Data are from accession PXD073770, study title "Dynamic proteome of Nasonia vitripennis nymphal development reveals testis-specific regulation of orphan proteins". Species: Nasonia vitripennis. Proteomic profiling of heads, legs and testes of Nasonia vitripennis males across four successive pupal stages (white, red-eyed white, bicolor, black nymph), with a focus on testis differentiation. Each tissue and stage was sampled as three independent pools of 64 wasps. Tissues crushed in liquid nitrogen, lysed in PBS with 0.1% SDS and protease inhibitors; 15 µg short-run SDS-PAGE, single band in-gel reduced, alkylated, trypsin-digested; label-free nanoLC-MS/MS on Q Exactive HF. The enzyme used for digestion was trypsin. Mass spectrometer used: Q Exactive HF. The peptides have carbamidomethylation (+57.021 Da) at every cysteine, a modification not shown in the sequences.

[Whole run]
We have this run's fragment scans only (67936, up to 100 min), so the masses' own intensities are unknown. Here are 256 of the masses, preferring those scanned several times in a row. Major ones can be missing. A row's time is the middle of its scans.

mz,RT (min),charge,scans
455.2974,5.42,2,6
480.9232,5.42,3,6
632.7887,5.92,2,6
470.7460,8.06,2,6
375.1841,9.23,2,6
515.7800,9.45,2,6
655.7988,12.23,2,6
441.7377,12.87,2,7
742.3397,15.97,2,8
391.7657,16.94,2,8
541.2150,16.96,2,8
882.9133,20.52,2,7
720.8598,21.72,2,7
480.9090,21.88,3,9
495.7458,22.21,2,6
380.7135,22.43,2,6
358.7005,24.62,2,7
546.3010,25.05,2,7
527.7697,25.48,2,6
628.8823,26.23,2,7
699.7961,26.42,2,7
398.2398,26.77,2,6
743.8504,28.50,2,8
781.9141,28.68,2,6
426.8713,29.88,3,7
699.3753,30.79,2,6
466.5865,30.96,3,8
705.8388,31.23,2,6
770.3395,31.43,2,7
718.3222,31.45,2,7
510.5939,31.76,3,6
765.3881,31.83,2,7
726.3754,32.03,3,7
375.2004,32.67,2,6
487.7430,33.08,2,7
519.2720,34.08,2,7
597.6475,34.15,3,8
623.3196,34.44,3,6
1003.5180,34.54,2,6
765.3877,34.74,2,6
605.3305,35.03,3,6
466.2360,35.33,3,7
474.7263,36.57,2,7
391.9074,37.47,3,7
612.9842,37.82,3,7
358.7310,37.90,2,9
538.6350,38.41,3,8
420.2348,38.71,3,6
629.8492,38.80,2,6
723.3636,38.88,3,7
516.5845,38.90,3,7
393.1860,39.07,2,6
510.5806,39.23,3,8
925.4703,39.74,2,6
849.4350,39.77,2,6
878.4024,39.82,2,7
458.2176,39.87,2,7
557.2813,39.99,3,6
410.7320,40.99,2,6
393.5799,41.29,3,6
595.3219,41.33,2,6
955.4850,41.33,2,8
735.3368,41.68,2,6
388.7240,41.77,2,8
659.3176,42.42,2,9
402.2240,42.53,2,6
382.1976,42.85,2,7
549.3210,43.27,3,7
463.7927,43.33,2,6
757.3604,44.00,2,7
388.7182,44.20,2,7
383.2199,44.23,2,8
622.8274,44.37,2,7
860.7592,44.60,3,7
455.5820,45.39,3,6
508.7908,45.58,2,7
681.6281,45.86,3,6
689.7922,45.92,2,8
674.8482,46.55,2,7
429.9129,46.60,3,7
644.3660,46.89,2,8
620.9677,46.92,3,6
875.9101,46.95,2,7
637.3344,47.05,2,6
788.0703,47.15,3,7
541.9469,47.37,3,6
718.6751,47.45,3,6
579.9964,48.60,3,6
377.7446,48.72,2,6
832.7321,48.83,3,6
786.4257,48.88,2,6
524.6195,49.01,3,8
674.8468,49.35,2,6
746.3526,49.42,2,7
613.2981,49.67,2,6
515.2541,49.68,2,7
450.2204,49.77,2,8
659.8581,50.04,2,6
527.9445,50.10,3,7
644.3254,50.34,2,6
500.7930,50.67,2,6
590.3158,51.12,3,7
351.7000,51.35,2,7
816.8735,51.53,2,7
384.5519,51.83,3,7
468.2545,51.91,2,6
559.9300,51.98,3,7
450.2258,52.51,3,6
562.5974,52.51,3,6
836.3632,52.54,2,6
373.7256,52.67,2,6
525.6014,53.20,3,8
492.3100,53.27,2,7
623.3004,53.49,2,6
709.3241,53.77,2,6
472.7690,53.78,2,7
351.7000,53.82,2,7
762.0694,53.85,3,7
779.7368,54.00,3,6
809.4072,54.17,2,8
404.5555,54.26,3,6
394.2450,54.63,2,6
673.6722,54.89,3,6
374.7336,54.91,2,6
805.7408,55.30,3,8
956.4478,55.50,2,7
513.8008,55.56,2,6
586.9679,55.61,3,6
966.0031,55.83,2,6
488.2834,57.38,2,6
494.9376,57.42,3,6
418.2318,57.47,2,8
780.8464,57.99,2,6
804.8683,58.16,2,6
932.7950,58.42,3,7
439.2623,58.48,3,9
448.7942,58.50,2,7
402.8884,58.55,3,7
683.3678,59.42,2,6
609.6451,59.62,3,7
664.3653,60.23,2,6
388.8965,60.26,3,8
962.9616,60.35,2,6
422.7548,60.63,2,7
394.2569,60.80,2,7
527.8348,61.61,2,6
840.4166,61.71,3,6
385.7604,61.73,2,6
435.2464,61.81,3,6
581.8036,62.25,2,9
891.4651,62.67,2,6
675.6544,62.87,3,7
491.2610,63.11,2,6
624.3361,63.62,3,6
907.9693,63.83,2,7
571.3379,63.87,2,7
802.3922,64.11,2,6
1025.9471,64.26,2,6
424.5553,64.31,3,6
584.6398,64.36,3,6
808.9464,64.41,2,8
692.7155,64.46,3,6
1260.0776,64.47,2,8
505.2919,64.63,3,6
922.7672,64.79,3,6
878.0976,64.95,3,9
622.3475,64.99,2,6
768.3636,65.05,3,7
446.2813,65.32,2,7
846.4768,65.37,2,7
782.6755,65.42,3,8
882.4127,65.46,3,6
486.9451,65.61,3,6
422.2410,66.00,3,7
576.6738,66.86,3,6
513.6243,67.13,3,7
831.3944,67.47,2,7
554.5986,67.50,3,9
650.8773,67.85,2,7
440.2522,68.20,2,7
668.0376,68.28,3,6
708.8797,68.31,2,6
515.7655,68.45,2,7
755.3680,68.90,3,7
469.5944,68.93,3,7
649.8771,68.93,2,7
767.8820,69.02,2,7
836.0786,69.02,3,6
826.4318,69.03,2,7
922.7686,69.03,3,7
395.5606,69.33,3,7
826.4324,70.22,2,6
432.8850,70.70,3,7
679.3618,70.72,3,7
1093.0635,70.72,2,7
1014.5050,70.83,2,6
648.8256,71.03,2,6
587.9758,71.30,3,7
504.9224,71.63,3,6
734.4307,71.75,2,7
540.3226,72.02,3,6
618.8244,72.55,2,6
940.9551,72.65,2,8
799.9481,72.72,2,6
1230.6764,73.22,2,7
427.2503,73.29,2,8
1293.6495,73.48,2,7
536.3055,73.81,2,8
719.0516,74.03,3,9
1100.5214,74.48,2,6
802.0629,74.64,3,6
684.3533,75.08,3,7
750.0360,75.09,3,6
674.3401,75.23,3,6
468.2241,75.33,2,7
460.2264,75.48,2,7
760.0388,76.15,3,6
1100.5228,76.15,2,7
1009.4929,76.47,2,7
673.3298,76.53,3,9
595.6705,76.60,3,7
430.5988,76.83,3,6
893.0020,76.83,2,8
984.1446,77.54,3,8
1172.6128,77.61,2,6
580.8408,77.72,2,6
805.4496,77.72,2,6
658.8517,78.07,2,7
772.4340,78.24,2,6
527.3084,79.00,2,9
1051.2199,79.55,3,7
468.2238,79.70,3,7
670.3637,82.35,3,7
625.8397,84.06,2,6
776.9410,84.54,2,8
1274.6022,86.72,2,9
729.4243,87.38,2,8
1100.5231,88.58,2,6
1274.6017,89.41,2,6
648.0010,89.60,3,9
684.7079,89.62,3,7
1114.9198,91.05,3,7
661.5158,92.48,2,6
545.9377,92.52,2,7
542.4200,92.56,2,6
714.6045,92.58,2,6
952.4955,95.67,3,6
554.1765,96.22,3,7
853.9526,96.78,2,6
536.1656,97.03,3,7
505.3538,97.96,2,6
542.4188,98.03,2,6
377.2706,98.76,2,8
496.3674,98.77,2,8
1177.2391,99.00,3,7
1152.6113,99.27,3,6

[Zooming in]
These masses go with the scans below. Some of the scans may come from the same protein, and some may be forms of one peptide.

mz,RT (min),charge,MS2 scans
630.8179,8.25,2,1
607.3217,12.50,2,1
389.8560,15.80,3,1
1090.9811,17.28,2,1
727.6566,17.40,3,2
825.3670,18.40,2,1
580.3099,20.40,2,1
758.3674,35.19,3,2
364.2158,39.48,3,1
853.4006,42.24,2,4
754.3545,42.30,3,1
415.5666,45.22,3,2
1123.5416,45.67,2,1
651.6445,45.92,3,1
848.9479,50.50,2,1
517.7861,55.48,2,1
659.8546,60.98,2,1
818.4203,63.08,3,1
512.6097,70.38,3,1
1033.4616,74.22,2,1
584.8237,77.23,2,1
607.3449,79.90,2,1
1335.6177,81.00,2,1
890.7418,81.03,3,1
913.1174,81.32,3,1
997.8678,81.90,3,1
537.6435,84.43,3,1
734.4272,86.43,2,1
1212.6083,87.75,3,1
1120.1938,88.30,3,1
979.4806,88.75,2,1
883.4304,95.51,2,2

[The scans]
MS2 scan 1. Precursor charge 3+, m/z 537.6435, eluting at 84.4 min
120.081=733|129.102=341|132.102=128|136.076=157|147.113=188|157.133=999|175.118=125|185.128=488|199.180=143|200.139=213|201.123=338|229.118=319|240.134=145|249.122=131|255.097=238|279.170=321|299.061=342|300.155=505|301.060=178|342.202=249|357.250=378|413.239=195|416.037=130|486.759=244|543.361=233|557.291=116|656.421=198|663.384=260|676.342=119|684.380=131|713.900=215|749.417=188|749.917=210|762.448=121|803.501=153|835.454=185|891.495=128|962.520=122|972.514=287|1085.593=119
Ions assigned:
132.102 y1 +I
279.170 y2 +F
835.454 y7
972.514 y8 +H
486.759 y8^2+
1085.593 y9 +L
713.900 y12^2+ +DII
749.417 y13^2+ +A
185.128 b2 +LA
300.155 b3 +D
413.239 b4 +I
157.133 a2
201.123 DI-28 internal
229.118 DI internal
342.202 DII internal
120.081 imm F
749.917 y13^2+ isotope
Candidates:
1. LADIILHAVEKEFI (0.99)

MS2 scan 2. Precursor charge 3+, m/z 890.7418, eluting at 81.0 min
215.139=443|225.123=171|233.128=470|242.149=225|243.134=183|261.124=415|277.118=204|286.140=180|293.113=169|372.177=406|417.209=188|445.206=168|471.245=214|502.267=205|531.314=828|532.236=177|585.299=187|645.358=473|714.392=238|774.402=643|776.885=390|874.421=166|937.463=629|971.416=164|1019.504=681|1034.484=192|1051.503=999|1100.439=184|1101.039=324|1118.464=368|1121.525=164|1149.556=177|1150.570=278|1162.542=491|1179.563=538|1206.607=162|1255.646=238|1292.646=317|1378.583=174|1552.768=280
Ions assigned:
531.314 y5
645.358 y6 +N
774.402 y7 +E
937.463 y8 +Y
1051.503 y9 +N
1179.563 y10 +Q
1292.646 y11 +L
1552.768 y13 +PY
776.885 y13^2+
243.134 b2 +EI
1118.464 b9
1378.583 b11 +PY
1034.484 y9-17
1162.542 y10-17
225.123 b2-18
445.206 b4-18
532.236 b5-18
971.416 b8-18
215.139 a2
233.128 PY-28 internal
242.149 LQ internal
261.124 PY internal
277.118 EF internal
286.140 PST internal
293.113 YE internal
502.267 PYLQ internal
Candidates:
1. EIGYSYEFEPYLQNYENPSTVK (0.90)

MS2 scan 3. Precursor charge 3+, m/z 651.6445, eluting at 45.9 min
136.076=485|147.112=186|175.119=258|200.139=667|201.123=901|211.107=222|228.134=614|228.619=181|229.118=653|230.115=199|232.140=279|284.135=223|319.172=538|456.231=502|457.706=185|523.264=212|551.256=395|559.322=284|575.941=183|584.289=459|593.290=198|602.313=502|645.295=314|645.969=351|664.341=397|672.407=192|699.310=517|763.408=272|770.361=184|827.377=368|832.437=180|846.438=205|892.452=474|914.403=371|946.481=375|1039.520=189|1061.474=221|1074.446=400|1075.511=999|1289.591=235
Ions assigned:
175.119 y1 +R
319.172 y3 +GS
456.231 y4 +H
228.619 y4^2+
584.289 y5 +Q
699.310 y6 +D
827.377 y7 +Q
914.403 y8 +S
457.706 y8^2+
1061.474 y9 +F
1289.591 y11 +VE
645.295 y11^2+
770.361 y13^2+ +HI
229.118 b2 +DL
551.256 b5 +ANH
664.341 b6 +I
763.408 b7 +V
892.452 b8 +E
1039.520 b9 +F
284.135 y5-17^2+
211.107 b2-18
201.123 a2
523.264 a5
645.969 p-17^3+
Candidates:
1. DLANHIVEFSQDQHGSR (0.99)

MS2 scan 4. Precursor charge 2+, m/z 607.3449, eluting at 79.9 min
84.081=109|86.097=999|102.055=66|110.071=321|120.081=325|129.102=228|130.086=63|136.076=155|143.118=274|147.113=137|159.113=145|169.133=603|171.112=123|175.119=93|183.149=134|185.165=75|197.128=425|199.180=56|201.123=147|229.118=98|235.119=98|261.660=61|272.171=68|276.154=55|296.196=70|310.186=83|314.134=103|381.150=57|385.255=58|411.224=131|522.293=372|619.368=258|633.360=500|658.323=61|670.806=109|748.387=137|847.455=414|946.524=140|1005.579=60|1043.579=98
Ions assigned:
147.113 y1 +K
276.154 y2 +E
633.360 y5 +PFL
748.387 y6 +D
847.455 y7 +V
946.524 y8 +V
1043.579 y9 +P
522.293 y9^2+
171.112 b2 +GL
129.102 y1-18
130.086 y1-17
143.118 a2
169.133 PV-28 internal
197.128 PV internal
296.196 PVV internal
411.224 PVVD internal
84.081 imm K-17
86.097 imm L/I
102.055 imm E
120.081 imm F
Candidates:
1. GLPVVDPFLEK (0.99)

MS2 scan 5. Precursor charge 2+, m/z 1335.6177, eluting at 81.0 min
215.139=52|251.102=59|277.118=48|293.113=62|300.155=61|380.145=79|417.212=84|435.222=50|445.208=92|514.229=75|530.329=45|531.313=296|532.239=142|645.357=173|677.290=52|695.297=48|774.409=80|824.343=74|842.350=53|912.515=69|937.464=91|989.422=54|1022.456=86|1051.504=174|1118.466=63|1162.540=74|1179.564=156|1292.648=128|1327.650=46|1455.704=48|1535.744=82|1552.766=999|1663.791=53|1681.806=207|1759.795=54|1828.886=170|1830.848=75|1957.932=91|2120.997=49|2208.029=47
The same neutral mass as scan 2, in a different charge state and at about the same time. Shared peaks include that scan's b9, y5, y6, y8, y9, y10, y11 and y13.
Ions assigned:
531.313 y5
645.357 y6 +N
937.464 y8 +YE
1051.504 y9 +N
1179.564 y10 +Q
1292.648 y11 +L
1455.704 y12 +Y
1552.766 y13 +P
1681.806 y14 +E
1828.886 y15 +F
1957.932 y16 +E
2120.997 y17 +Y
2208.029 y18 +S
300.155 b3 +EIG
842.350 b7
989.422 b8 +F
1118.466 b9 +E
1162.540 y10-17
1535.744 y13-17
1663.791 y14-18
445.208 b4-18
532.239 b5-18
695.297 b6-18
824.343 b7-18
215.139 a2
251.102 YS internal
277.118 EF internal
293.113 YE internal
380.145 SYE internal
Candidates:
1. EIGYSYEFEPYLQNYENPSTVK (0.99)

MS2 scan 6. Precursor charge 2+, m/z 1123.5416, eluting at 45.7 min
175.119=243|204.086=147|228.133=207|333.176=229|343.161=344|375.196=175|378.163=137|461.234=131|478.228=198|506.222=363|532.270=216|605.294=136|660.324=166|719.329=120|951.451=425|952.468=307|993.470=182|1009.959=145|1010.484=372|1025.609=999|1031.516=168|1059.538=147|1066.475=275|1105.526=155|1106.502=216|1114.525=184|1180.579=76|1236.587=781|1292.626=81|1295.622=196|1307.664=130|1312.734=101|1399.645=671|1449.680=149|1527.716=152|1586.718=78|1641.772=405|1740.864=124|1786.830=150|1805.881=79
Ions assigned:
333.176 y3 +GEK
461.234 y4 +Q
532.270 y5 +A
660.324 y6 +Q
951.451 y8 +YQ
1066.475 y9 +D
1236.587 y11 +GL
1399.645 y12 +Y
1527.716 y13 +K
1641.772 y14 +N
1740.864 y15 +V
952.468 y16^2+ +Y
1009.959 y17^2+ +D
228.133 b2 +VQ
343.161 b3 +D
506.222 b4 +Y
605.294 b5 +V
719.329 b6 +N
1010.484 b8 +KY
1180.579 b10 +GL
1295.622 b11 +D
1586.718 b13 +YQ
993.470 b8-17
478.228 a4
1114.525 p-18^2+
378.163 DYV internal
Candidates:
1. VQDYVNKYGLDYQQAQGEK (0.99)

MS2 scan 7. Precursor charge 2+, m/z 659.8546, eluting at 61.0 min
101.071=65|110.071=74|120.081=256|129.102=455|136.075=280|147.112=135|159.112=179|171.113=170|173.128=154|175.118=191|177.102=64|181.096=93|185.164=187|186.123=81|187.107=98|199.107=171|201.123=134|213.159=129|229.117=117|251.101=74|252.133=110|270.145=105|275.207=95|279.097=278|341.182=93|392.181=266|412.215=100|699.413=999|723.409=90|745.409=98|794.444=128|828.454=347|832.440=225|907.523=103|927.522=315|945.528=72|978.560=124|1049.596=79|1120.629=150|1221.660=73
Ions assigned:
175.118 y1 +R
699.413 y7
828.454 y8 +E
927.522 y9 +V
279.097 b2 +YD
392.181 b3 +I
251.101 a2
136.075 imm Y
Candidates:
1. YDIVEPGIVSAR (0.90)

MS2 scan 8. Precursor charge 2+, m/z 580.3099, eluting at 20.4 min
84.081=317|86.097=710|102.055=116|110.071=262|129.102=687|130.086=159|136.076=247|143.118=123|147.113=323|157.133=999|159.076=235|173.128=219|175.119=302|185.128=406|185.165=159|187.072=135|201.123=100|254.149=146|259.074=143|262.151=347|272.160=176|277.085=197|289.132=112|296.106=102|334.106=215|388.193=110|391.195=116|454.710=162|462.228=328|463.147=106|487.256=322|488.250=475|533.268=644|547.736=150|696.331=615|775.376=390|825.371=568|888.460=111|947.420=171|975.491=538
Ions assigned:
147.113 y1 +K
487.256 y4 +PNE
775.376 y6 +CK
388.193 y6^2+
888.460 y7 +I
975.491 y8 +S
488.250 y8^2+
185.128 b2 +AI
272.160 b3 +S
129.102 y1-18
130.086 y1-17
254.149 b3-18
157.133 a2
173.128 IS-28 internal
201.123 IS internal
289.132 CK internal
84.081 imm K-17
86.097 imm L/I
102.055 imm E
Candidates:
1. AISICKPNEK (0.99)
Further peaks fit a co-eluting peptide: DAM(ox)EYAAESR [z=2] - y1 175.119, b2 187.072, y2 262.151, b3 334.106, y3 391.195, y4 462.228, b4 463.147, y5 533.268, y6 696.331, y7 825.371

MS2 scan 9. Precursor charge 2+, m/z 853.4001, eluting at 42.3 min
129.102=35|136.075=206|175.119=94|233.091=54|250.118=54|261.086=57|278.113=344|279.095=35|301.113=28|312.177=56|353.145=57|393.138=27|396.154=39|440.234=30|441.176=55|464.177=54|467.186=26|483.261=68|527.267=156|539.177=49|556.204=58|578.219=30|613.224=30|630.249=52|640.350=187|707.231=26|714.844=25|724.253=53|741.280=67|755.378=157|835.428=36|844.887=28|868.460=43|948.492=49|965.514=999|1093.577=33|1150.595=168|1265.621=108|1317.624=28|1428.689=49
Ions assigned:
175.119 y1 +R
312.177 y2 +H
440.234 y3 +Q
527.267 y4 +S
640.350 y5 +I
755.378 y6 +D
868.460 y7 +I
965.514 y8 +P
483.261 y8^2+
1093.577 y9 +Q
1150.595 y10 +G
1265.621 y11 +D
1428.689 y12 +Y
714.844 y12^2+
278.113 b2 +YN
441.176 b3 +Y
556.204 b4 +D
613.224 b5 +G
741.280 b6 +Q
948.492 y8-17
261.086 b2-17
539.177 b4-17
724.253 b6-17
250.118 a2
844.887 p-17^2+
279.095 YD internal
301.113 DGQ internal
393.138 NYD internal
464.177 YDGQ internal
136.075 imm Y
Candidates:
1. YNYDGQPIDISQHR (0.99)

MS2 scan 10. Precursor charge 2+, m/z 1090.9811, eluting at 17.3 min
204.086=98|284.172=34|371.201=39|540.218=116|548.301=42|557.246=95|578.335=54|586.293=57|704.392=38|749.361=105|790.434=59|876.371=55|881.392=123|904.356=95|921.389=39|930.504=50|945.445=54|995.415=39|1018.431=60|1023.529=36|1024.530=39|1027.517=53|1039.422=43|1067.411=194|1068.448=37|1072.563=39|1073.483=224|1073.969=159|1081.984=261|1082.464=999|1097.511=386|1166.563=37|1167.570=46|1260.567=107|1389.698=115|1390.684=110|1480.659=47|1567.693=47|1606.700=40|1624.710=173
Ions assigned:
284.172 y2 +HK
371.201 y3 +S
586.293 y5 +SQ
749.361 y6 +Y
1097.511 y10
1260.567 y11 +Y
1480.659 y13 +GY
1567.693 y14 +S
1624.710 y15 +G
881.392 y16^2+ +H
557.246 b5
921.389 b9
1606.700 y15-18
1018.431 y19-17^2+
540.218 b5-17
904.356 b9-17
1067.411 b10-17
1081.984 p-18^2+
1082.464 p-17^2+
Candidates:
1. QGAYHGSGYYPGGHYSQSHK (0.99)

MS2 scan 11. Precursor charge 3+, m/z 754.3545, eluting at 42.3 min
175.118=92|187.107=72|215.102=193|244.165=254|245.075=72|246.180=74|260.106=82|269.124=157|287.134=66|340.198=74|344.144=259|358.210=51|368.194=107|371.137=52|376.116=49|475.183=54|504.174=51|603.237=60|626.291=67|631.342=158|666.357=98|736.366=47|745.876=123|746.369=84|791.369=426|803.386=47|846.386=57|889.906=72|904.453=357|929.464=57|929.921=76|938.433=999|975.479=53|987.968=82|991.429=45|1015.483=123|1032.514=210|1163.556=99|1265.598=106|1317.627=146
Ions assigned: none
Candidates: no reliable match
A peptide near this m/z would explain some peaks: VDEMQICGAQEVK [z=2] - b2 215.102, y2 246.180, b3 344.144, b4 475.183, y6 631.342, y7 791.369, y8 904.453, y9 1032.514, y10 1163.556

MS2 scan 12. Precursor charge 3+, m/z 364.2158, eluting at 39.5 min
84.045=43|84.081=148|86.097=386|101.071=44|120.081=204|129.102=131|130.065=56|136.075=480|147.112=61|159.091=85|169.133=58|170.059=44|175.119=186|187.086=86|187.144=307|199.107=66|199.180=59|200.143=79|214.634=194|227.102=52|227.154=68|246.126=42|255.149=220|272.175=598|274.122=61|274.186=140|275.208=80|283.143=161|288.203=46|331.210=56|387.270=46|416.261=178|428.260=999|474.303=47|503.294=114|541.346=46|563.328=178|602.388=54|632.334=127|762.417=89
Ions assigned:
147.112 y1 +K
275.208 y2 +K
602.388 y5 +LVD
762.417 y6 +C
129.102 y1-18
187.144 a2
84.081 imm K-17
86.097 imm L/I
Candidates:
1. TLICLVDKK with an M+1 precursor (0.25)

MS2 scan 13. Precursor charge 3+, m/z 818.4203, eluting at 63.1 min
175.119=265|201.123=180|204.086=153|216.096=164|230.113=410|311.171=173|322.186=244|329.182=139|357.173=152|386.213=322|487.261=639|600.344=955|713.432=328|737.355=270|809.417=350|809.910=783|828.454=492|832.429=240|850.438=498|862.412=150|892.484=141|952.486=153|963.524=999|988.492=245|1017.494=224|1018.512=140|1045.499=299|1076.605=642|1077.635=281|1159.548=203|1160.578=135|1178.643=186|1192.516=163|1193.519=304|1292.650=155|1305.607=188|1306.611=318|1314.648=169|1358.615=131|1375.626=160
Ions assigned:
230.113 y2 +PN
386.213 y3 +R
487.261 y4 +T
600.344 y5 +L
713.432 y6 +I
828.454 y7 +D
988.492 y8 +C
1045.499 y9 +G
1159.548 y10 +N
1375.626 y12 +TD
737.355 b7
850.438 b8 +I
963.524 b9 +L
1076.605 b10 +I
832.429 b8-18
357.173 QVE internal
Candidates:
1. AAQVEHTILITDNGCDILTRPN with an M+2 precursor (0.99)

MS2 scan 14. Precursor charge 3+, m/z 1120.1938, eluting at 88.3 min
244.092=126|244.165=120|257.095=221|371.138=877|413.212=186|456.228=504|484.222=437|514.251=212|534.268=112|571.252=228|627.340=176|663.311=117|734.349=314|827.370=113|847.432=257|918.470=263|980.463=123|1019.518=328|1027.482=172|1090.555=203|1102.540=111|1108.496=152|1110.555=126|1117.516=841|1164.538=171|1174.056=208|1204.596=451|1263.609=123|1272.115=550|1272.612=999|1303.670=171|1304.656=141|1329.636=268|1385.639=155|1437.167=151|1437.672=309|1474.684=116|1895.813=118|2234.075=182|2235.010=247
Ions assigned:
534.268 y4
663.311 y5 +E
734.349 y6 +A
847.432 y7 +I
918.470 y8 +A
1019.518 y9 +T
1090.555 y10 +A
1204.596 y11 +N
1303.670 y12 +V
514.251 b5
627.340 b6 +I
Candidates:
1. AAEELIFGQDQVTSGASSDFVNATAIAEEMVR with an M+2 precursor (0.35)
2. AAEELIFGQDQ(deam)VTSGASSDFVNATAIAEEMVR with an M+1 precursor (0.25)
3. AAEELIFGQ(deam)DQVTSGASSDFVNATAIAEEMVR with an M+1 precursor (0.25)

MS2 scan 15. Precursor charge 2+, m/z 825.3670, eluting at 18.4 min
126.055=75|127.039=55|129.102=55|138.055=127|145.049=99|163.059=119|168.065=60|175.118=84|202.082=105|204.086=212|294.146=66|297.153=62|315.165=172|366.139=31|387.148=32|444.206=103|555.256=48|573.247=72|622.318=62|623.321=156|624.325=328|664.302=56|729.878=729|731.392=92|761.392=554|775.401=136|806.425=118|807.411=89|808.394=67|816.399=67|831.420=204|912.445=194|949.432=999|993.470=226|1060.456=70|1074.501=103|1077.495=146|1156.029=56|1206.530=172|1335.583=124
Ions assigned:
175.118 y1 +R
664.302 y7
949.432 y10 +PST
1077.495 y11 +Q
1206.530 y12 +E
1335.583 y13 +E
202.082 b2 +NS
315.165 b3 +L
444.206 b4 +E
573.247 b5 +E
1060.456 y11-17
297.153 b3-18
387.148 EEQ internal
Candidates:
1. NSLEEQPSTSGSGSNR (0.90)

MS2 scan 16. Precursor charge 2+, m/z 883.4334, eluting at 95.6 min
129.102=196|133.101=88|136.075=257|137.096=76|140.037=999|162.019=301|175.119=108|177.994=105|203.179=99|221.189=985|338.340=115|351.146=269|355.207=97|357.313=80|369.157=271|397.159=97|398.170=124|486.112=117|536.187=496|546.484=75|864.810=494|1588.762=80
Ions assigned: none
Candidates: no reliable match

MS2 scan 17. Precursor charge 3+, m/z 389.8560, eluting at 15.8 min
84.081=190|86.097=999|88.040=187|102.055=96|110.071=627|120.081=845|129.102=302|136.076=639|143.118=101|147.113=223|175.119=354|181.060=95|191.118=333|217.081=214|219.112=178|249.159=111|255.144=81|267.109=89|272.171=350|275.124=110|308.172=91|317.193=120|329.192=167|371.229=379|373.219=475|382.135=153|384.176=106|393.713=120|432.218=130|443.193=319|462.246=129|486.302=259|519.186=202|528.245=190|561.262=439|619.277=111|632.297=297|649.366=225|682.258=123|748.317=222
Ions assigned:
175.119 y1 +R
272.171 y2 +P
373.219 y3 +T
486.302 y4 +I
649.366 y5 +Y
393.713 y6^2+ +H
462.246 y7^2+ +H
382.135 b3 +DEH
682.258 b5 +HY
255.144 y2-17
88.040 a1
217.081 a2
384.176 p-17^3+
267.109 EH internal
275.124 HH internal
86.097 imm L/I
102.055 imm E
110.071 imm H
136.076 imm Y
Candidates:
1. DEHHYITPR (0.99)

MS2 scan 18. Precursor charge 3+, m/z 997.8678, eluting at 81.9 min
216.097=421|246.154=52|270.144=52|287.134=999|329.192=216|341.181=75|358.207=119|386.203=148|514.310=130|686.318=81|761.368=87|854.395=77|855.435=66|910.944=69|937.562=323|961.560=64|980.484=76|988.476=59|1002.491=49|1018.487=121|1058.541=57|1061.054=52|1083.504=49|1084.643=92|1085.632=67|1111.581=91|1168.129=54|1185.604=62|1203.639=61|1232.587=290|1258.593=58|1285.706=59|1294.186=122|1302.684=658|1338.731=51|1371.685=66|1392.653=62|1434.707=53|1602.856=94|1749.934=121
Ions assigned:
329.192 y3 +PGR
514.310 y5 +GK
937.562 y9
1602.856 y16
1749.934 y17 +F
1061.054 y21^2+
1111.581 y22^2+ +T
1168.129 y23^2+ +L
1203.639 y24^2+ +A
1302.684 y26^2+ +PT
216.097 b2 +TN
287.134 b3 +A
386.203 b4 +V
1294.186 y26-17^2+
358.207 a4
270.144 PTA internal
Candidates:
1. TNAVPTALTTNGVFGSSSSLFPNLVGKPGR with an M+2 precursor (0.90)

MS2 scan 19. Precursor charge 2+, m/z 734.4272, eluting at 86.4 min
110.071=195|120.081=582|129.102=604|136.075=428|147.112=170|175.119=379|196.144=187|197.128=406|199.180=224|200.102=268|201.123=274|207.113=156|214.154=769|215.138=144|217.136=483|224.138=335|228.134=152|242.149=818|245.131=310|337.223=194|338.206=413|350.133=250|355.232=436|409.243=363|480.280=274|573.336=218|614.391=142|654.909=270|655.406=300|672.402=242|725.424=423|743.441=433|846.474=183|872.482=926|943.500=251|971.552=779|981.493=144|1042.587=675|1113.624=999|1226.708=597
Ions assigned:
175.119 y1 +R
573.336 y5
672.402 y6 +V
743.441 y7 +A
872.482 y8 +E
971.552 y9 +V
1042.587 y10 +A
1113.624 y11 +A
1226.708 y12 +I
242.149 b2 +QL
355.232 b3 +I
725.424 b7
224.138 b2-18
337.223 b3-18
338.206 b3-17
409.243 b4-17
480.280 b5-17
214.154 a2
Candidates:
1. QLIAAVEAVVEAVR (0.99)

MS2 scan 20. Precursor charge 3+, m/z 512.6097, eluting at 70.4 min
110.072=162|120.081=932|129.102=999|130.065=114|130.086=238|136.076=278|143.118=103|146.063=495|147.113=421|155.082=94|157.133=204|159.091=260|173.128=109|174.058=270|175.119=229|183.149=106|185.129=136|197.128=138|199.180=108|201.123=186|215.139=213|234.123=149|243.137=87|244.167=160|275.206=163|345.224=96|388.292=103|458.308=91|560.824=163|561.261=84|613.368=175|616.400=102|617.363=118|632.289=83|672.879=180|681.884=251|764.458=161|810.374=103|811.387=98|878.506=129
Ions assigned:
147.113 y1 +K
275.206 y2 +K
388.292 y3 +L
616.400 y5 +DL
878.506 y7 +DF
560.824 y9^2+ +NK
617.363 y10^2+ +I
681.884 y11^2+ +E
174.058 b1 +(ac)-M
129.102 y1-18
130.086 y1-17
672.879 y11-18^2+
146.063 a1
120.081 imm F
Candidates:
1. (ac)-MEINKDFDLLKK (0.99)

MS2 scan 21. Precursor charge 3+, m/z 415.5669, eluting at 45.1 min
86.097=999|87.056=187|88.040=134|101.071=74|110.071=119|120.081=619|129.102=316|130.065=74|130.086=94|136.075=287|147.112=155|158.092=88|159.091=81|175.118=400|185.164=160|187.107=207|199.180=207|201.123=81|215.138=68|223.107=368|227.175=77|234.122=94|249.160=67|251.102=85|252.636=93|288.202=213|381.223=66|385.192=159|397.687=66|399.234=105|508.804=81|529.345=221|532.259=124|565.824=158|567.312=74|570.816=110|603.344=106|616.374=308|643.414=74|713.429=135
Ions assigned:
175.118 y1 +R
288.202 y2 +L
529.345 y4 +LQ
616.374 y5 +S
713.429 y6 +P
508.804 y8^2+ +RF
565.824 y9^2+ +N
385.192 b3 +NNR
532.259 b4 +F
158.092 y1-17
399.234 y3-17
87.056 a1
201.123 SL internal
86.097 imm L/I
101.071 imm Q
120.081 imm F
Candidates:
1. NNRFPSLQLR (0.99)

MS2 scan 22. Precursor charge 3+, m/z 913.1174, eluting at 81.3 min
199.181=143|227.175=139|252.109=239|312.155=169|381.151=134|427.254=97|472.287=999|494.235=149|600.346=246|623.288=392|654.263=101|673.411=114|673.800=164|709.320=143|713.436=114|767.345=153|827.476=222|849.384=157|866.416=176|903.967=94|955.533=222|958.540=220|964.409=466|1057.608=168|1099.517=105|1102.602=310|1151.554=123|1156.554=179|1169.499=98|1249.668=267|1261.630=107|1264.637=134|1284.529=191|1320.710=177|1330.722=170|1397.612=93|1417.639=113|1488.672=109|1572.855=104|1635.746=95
Ions assigned:
472.287 y4
600.346 y5 +Q
713.436 y6 +L
827.476 y7 +N
955.533 y8 +Q
1102.602 y9 +F
1249.668 y10 +F
1320.710 y11 +A
623.288 b7
849.384 b9 +PE
964.409 b10 +D
673.800 b14^2+
1417.639 b15 +A
709.320 b15^2+
1488.672 b16 +A
1635.746 b17 +F
312.155 DPV internal
Candidates:
1. HAAASANPEDPVDAAAFFQNLQPSLR (0.90)
Further peaks fit a co-eluting peptide: HNEICIVGLDLWQVK [z=2] - b2 252.109, b3 381.151, b4 494.235, b5 654.263, b6 767.345, b7 866.416, y8 958.540, y9 1057.608, b10 1151.554, b11 1264.637, y11 1330.722, y13 1572.855

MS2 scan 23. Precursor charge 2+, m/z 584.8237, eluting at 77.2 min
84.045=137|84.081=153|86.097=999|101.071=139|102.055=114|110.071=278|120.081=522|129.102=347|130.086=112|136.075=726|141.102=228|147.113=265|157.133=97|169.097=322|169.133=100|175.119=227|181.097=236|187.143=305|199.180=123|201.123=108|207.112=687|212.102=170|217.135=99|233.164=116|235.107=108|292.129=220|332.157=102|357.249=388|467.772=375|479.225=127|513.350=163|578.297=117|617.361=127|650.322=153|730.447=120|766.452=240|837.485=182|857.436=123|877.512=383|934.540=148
Ions assigned:
147.113 y1 +K
357.249 y3 +PI
766.452 y6 +YFV
837.485 y7 +A
934.540 y8 +P
467.772 y8^2+
235.107 b2 +SF
332.157 b3 +P
129.102 y1-18
130.086 y1-17
207.112 a2
141.102 PA-28 internal
169.097 PA internal
479.225 FPAY internal
578.297 PAYFV internal
84.081 imm K-17
86.097 imm L/I
120.081 imm F
136.075 imm Y
Candidates:
1. SFPAYFVPIK (0.99)

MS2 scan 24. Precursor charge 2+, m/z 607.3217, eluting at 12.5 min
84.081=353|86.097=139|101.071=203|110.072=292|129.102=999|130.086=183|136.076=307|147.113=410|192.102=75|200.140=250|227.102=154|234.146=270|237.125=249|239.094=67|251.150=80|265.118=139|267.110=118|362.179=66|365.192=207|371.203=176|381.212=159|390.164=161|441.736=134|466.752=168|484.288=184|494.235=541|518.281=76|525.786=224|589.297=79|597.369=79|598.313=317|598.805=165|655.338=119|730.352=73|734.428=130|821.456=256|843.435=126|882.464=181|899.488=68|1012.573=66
Ions assigned:
147.113 y1 +K
234.146 y2 +S
371.203 y3 +H
484.288 y4 +L
597.369 y5 +I
734.428 y6 +H
821.456 y7 +S
525.786 y9^2+ +TQ
265.118 b2 +YT
730.352 b6
843.435 b7 +L
129.102 y1-18
130.086 y1-17
466.752 y8-17^2+
237.125 a2
598.313 p-18^2+
598.805 p-17^2+
251.150 HI internal
84.081 imm K-17
86.097 imm L/I
101.071 imm Q
110.072 imm H
136.076 imm Y
Candidates:
1. YTQSHILHSK (0.99)

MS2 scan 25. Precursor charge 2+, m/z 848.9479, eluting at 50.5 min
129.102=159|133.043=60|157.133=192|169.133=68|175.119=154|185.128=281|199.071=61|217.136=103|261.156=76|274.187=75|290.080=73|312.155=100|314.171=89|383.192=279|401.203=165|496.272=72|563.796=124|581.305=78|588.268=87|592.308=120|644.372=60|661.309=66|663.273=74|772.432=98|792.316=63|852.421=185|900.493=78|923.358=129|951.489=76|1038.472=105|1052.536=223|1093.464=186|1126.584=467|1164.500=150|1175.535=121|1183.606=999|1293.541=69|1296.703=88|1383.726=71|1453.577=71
Ions assigned:
175.119 y1 +R
274.187 y2 +V
644.372 y5 +QEI
772.432 y6 +Q
900.493 y7 +Q
1126.584 y9 +PE
563.796 y9^2+
1183.606 y10 +G
592.308 y10^2+
1383.726 y12 +SI
185.128 b2 +AL
314.171 b3 +E
401.203 b4 +S
383.192 b4-18
496.272 b5-18
157.133 a2
Candidates:
1. ALESIGPEQQQEIVR (0.99)

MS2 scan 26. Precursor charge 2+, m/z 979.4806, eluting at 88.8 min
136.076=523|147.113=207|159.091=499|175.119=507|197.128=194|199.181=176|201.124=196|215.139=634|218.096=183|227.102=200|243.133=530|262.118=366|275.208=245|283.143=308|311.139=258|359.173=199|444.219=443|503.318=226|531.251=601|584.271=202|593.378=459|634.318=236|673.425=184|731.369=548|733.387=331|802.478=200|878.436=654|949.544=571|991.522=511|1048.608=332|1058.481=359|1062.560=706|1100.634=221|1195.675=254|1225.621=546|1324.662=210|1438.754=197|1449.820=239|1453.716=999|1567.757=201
Ions assigned:
175.119 y1 +R
444.219 y4 +PGD
531.251 y5 +S
731.369 y7 +TV
878.436 y8 +F
991.522 y9 +L
1062.560 y10 +A
1225.621 y11 +Y
1453.716 y13 +PM
1567.757 y14 +N
243.133 b2 +EI
584.271 b5-17
215.139 a2
201.124 TV internal
262.118 FN internal
359.173 FNP internal
136.076 imm Y
Candidates:
1. EIFNPMYALFTVSPGDR with an M+1 precursor (0.98)

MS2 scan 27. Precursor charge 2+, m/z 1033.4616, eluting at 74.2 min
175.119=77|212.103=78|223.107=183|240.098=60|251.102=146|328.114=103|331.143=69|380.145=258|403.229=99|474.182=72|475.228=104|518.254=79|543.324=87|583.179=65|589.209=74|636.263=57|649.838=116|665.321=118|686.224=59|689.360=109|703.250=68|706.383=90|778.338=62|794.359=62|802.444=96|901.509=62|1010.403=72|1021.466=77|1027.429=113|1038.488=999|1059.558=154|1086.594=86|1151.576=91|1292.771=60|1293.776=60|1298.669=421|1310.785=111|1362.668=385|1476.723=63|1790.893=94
Ions assigned: none
Candidates: not identified

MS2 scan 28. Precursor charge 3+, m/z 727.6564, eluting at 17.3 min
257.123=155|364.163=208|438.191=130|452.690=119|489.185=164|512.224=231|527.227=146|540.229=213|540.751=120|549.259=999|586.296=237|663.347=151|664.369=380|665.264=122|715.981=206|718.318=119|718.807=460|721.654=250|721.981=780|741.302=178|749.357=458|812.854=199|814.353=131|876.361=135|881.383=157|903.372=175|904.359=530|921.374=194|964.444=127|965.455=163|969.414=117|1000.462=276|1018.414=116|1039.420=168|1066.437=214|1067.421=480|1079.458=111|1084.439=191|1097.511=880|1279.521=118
Same neutral mass as scan 10, in a different charge state and at about the same time. The peaks in common include scan 10's b9, y5, y6, y10 and y16^2+.
Ions assigned:
586.296 y5
749.357 y6 +Y
1000.462 y9 +GGH
1097.511 y10 +P
549.259 y10^2+
812.854 y15^2+
881.383 y16^2+ +H
257.123 b3 +QGA
921.374 b9
1084.439 b10 +Y
540.751 y10-17^2+
540.229 b5-17
741.302 b8-17
903.372 b9-18
904.359 b9-17
452.690 b9-17^2+
1066.437 b10-18
1067.421 b10-17
721.654 p-18^3+
721.981 p-17^3+
512.224 PGGHY internal
Candidates:
1. QGAYHGSGYYPGGHYSQSHK (0.90)

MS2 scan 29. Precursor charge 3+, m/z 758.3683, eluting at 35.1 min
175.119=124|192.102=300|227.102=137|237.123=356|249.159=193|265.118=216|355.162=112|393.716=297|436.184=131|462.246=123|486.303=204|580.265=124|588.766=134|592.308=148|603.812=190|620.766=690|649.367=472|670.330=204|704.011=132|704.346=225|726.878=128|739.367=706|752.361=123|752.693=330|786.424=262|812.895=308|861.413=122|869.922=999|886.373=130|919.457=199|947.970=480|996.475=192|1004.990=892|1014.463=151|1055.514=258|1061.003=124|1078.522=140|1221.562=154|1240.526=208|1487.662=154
Relative to scan 17, this peptide measures about 1105.54 Da heavier. The peaks in common include that scan's y1, y4, y5, y6^2+ and y7^2+. Shifted by that mass: that scan's b3 to 1487.662 (b13 here).
Ions assigned:
175.119 y1 +R
486.303 y4 +ITP
649.367 y5 +Y
786.424 y6 +H
393.716 y6^2+
462.246 y7^2+ +H
739.367 y12^2+
812.895 y13^2+ +F
869.922 y14^2+ +N
919.457 y15^2+ +V
947.970 y16^2+ +G
1004.990 y17^2+ +N
670.330 y17^3+
1055.514 y18^2+ +T
704.011 y18^3+
265.118 b2 +YT
436.184 b4 +NG
1221.562 b11
1487.662 b13 +EH
861.413 y14-17^2+
996.475 y17-17^2+
237.123 a2
752.361 p-18^3+
752.693 p-17^3+
704.346 y18^3+ isotope
Candidates:
1. YTNGVNFPGRDEHHYITPR (0.99)

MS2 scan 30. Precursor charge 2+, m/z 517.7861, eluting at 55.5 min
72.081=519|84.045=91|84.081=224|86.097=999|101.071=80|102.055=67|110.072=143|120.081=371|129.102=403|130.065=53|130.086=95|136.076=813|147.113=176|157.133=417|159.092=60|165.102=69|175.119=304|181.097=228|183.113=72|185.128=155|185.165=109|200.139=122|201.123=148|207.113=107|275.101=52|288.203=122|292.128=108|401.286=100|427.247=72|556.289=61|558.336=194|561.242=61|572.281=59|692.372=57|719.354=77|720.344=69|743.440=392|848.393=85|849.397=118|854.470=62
Ions assigned:
175.119 y1 +R
288.203 y2 +L
401.286 y3 +I
743.440 y7
292.128 b2 +YQ
854.470 y8-17
427.247 y8-18^2+
275.101 b2-17
84.045 imm Q-17
86.097 imm L/I
101.071 imm Q
136.076 imm Y
Candidates:
1. YQGGIDILR (0.99)

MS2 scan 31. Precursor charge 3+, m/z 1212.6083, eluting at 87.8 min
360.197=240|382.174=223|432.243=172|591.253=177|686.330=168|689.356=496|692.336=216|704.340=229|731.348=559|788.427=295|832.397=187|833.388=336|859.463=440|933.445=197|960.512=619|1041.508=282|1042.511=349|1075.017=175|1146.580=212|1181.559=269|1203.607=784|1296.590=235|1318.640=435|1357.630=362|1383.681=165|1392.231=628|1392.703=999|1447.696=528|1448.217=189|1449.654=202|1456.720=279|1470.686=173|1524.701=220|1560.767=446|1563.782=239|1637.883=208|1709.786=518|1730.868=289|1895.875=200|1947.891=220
Ions assigned:
360.197 y3 +NAR
689.356 y6 +TLD
788.427 y7 +V
859.463 y8 +A
960.512 y9 +T
1146.580 y10 +W
1203.607 y11 +G
1318.640 y12 +D
1447.696 y13 +E
1560.767 y14 +L
1730.868 y16 +GI
1392.231 y26^2+
1456.720 y27^2+ +E
1563.782 y29^2+ +TI
1383.681 y26-17^2+
1448.217 y27-17^2+
591.253 b6-18
704.340 b7-18
833.388 b8-18
Candidates:
1. AGMTFTIEPVLSQGKEDVGILEDGWTAVTLDNAR with an M+2 precursor (0.85)

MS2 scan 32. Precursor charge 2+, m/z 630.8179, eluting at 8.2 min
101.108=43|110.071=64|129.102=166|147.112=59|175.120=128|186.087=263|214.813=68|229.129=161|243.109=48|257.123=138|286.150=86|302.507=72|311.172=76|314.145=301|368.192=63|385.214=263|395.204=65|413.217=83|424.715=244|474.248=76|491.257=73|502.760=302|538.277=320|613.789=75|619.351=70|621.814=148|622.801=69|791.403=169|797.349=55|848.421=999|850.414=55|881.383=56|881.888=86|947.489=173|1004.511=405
Ions assigned:
175.120 y1 +R
491.257 y5
619.351 y6 +K
791.403 y8 +GD
848.421 y9 +G
424.715 y9^2+
947.489 y10 +V
474.248 y10^2+
1004.511 y11 +G
502.760 y11^2+
538.277 y12^2+ +A
186.087 b3 +GGA
257.123 b4 +A
314.145 b5 +G
413.217 b6 +V
395.204 b6-18
229.129 a4
286.150 a5
621.814 p-18^2+
101.108 imm K
Candidates:
1. GGAAGVGGDKTTGGR (0.99)

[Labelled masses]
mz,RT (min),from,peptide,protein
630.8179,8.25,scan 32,GGAAGVGGDKTTGGR,PUM-HD domain-containing protein (A0A7M7QF87)
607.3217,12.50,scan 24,YTQSHILHSK,TIP41-like protein (A0A7M7H2U2)
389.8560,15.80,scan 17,DEHHYITPR,Uncharacterized protein (A0A7M7G0T6)
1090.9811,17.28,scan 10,QGAYHGSGYYPGGHYSQSHK,Uncharacterized protein (A0A7M7G0T6)
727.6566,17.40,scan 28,QGAYHGSGYYPGGHYSQSHK,Uncharacterized protein (A0A7M7G0T6)
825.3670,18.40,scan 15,NSLEEQPSTSGSGSNR,E3 ubiquitin-protein ligase TRIP12 (A0A7M7QLQ5)
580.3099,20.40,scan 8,AISICKPNEK,Methionine aminopeptidase (A0A7M7H6X3)
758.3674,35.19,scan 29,YTNGVNFPGRDEHHYITPR,Uncharacterized protein (A0A7M7G0T6)
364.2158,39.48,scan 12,TLICLVDKK with an M+1 precursor (only a guess),"Eukaryotic peptide chain release factor GTP-binding subunit (A0A7M7GAN4), if the peptide is right"
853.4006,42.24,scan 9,YNYDGQPIDISQHR,Uncharacterized protein (A0A7M7G0T6)
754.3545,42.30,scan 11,not assigned,-
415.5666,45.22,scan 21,NNRFPSLQLR,PUM-HD domain-containing protein (A0A7M7QF87)
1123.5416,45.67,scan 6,VQDYVNKYGLDYQQAQGEK,Uncharacterized protein (A0A7M7G0T6)
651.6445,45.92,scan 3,DLANHIVEFSQDQHGSR,PUM-HD domain-containing protein (A0A7M7QF87)
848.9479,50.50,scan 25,ALESIGPEQQQEIVR,PUM-HD domain-containing protein (A0A7M7QF87)
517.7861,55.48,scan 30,YQGGIDILR,TIP41-like protein (A0A7M7H2U2)
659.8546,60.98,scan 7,YDIVEPGIVSAR,Methionine aminopeptidase (A0A7M7H6X3)
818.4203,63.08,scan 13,AAQVEHTILITDNGCDILTRPN with an M+2 precursor,Methionine aminopeptidase (A0A7M7H6X3)
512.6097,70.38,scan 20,(ac)-MEINKDFDLLKK,CHK kinase-like domain-containing protein (A0A7M7T8K4)
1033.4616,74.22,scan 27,not assigned,-
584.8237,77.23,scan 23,SFPAYFVPIK,E3 ubiquitin-protein ligase TRIP12 (A0A7M7QLQ5)
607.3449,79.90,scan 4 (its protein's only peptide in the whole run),GLPVVDPFLEK,CBS domain-containing protein (A0A7M7QL31) (rests on one peptide)
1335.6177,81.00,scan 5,EIGYSYEFEPYLQNYENPSTVK,Uncharacterized protein (A0A7M7G0T6)
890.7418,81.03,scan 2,EIGYSYEFEPYLQNYENPSTVK,Uncharacterized protein (A0A7M7G0T6)
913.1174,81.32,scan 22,HAAASANPEDPVDAAAFFQNLQPSLR,E3 ubiquitin-protein ligase TRIP12 (A0A7M7QLQ5)
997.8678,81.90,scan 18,TNAVPTALTTNGVFGSSSSLFPNLVGKPGR with an M+2 precursor,PUM-HD domain-containing protein (A0A7M7QF87)
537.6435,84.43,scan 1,LADIILHAVEKEFI,CHK kinase-like domain-containing protein (A0A7M7T8K4)
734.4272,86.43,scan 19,QLIAAVEAVVEAVR,E3 ubiquitin-protein ligase TRIP12 (A0A7M7QLQ5)
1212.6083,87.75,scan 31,AGMTFTIEPVLSQGKEDVGILEDGWTAVTLDNAR with an M+2 precursor,Methionine aminopeptidase (A0A7M7H6X3)
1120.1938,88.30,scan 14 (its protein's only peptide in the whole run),AAEELIFGQDQVTSGASSDFVNATAIAEEMVR with an M+2 precursor (uncertain),AAA+ ATPase domain-containing protein (A0A7M7Q299) (rests on one peptide)
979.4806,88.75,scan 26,EIFNPMYALFTVSPGDR with an M+1 precursor,E3 ubiquitin-protein ligase TRIP12 (A0A7M7QLQ5)
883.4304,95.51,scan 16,not assigned,-

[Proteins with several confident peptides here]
- Scans 1 and 20: 2 peptides of CHK kinase-like domain-containing protein (A0A7M7T8K4). These scans cover residues 1-12 and 412-425 of its 425 residues.
- Scans 2, 5, 6, 9, 10, 17, 28 and 29: 6 peptides of Uncharacterized protein (A0A7M7G0T6). These scans cover residues 60-81, 181-199, 309-327, 537-550 and 793-812 of its 877 residues.
- Scans 3, 18, 21, 25 and 32: 5 peptides of PUM-HD domain-containing protein (A0A7M7QF87). These scans cover residues 826-870, 879-905 and 982-996 of its 1252 residues.
- Scans 7, 8, 13 and 31: 4 peptides of Methionine aminopeptidase (100116923, A0A7M7H6X3). These scans cover residues 39-50, 206-215 and 266-321 of its 321 residues.
- Scans 15, 19, 22, 23 and 26: 5 peptides of E3 ubiquitin-protein ligase TRIP12 (A0A7M7QLQ5). These scans cover residues 2818-2831, 3116-3141, 3401-3410, 3640-3655 and 4064-4080 of its 4366 residues.
- Scans 24 and 30: 2 peptides of TIP41-like protein (100117020, A0A7M7H2U2). These scans cover residues 6-14 and 31-40 of its 329 residues.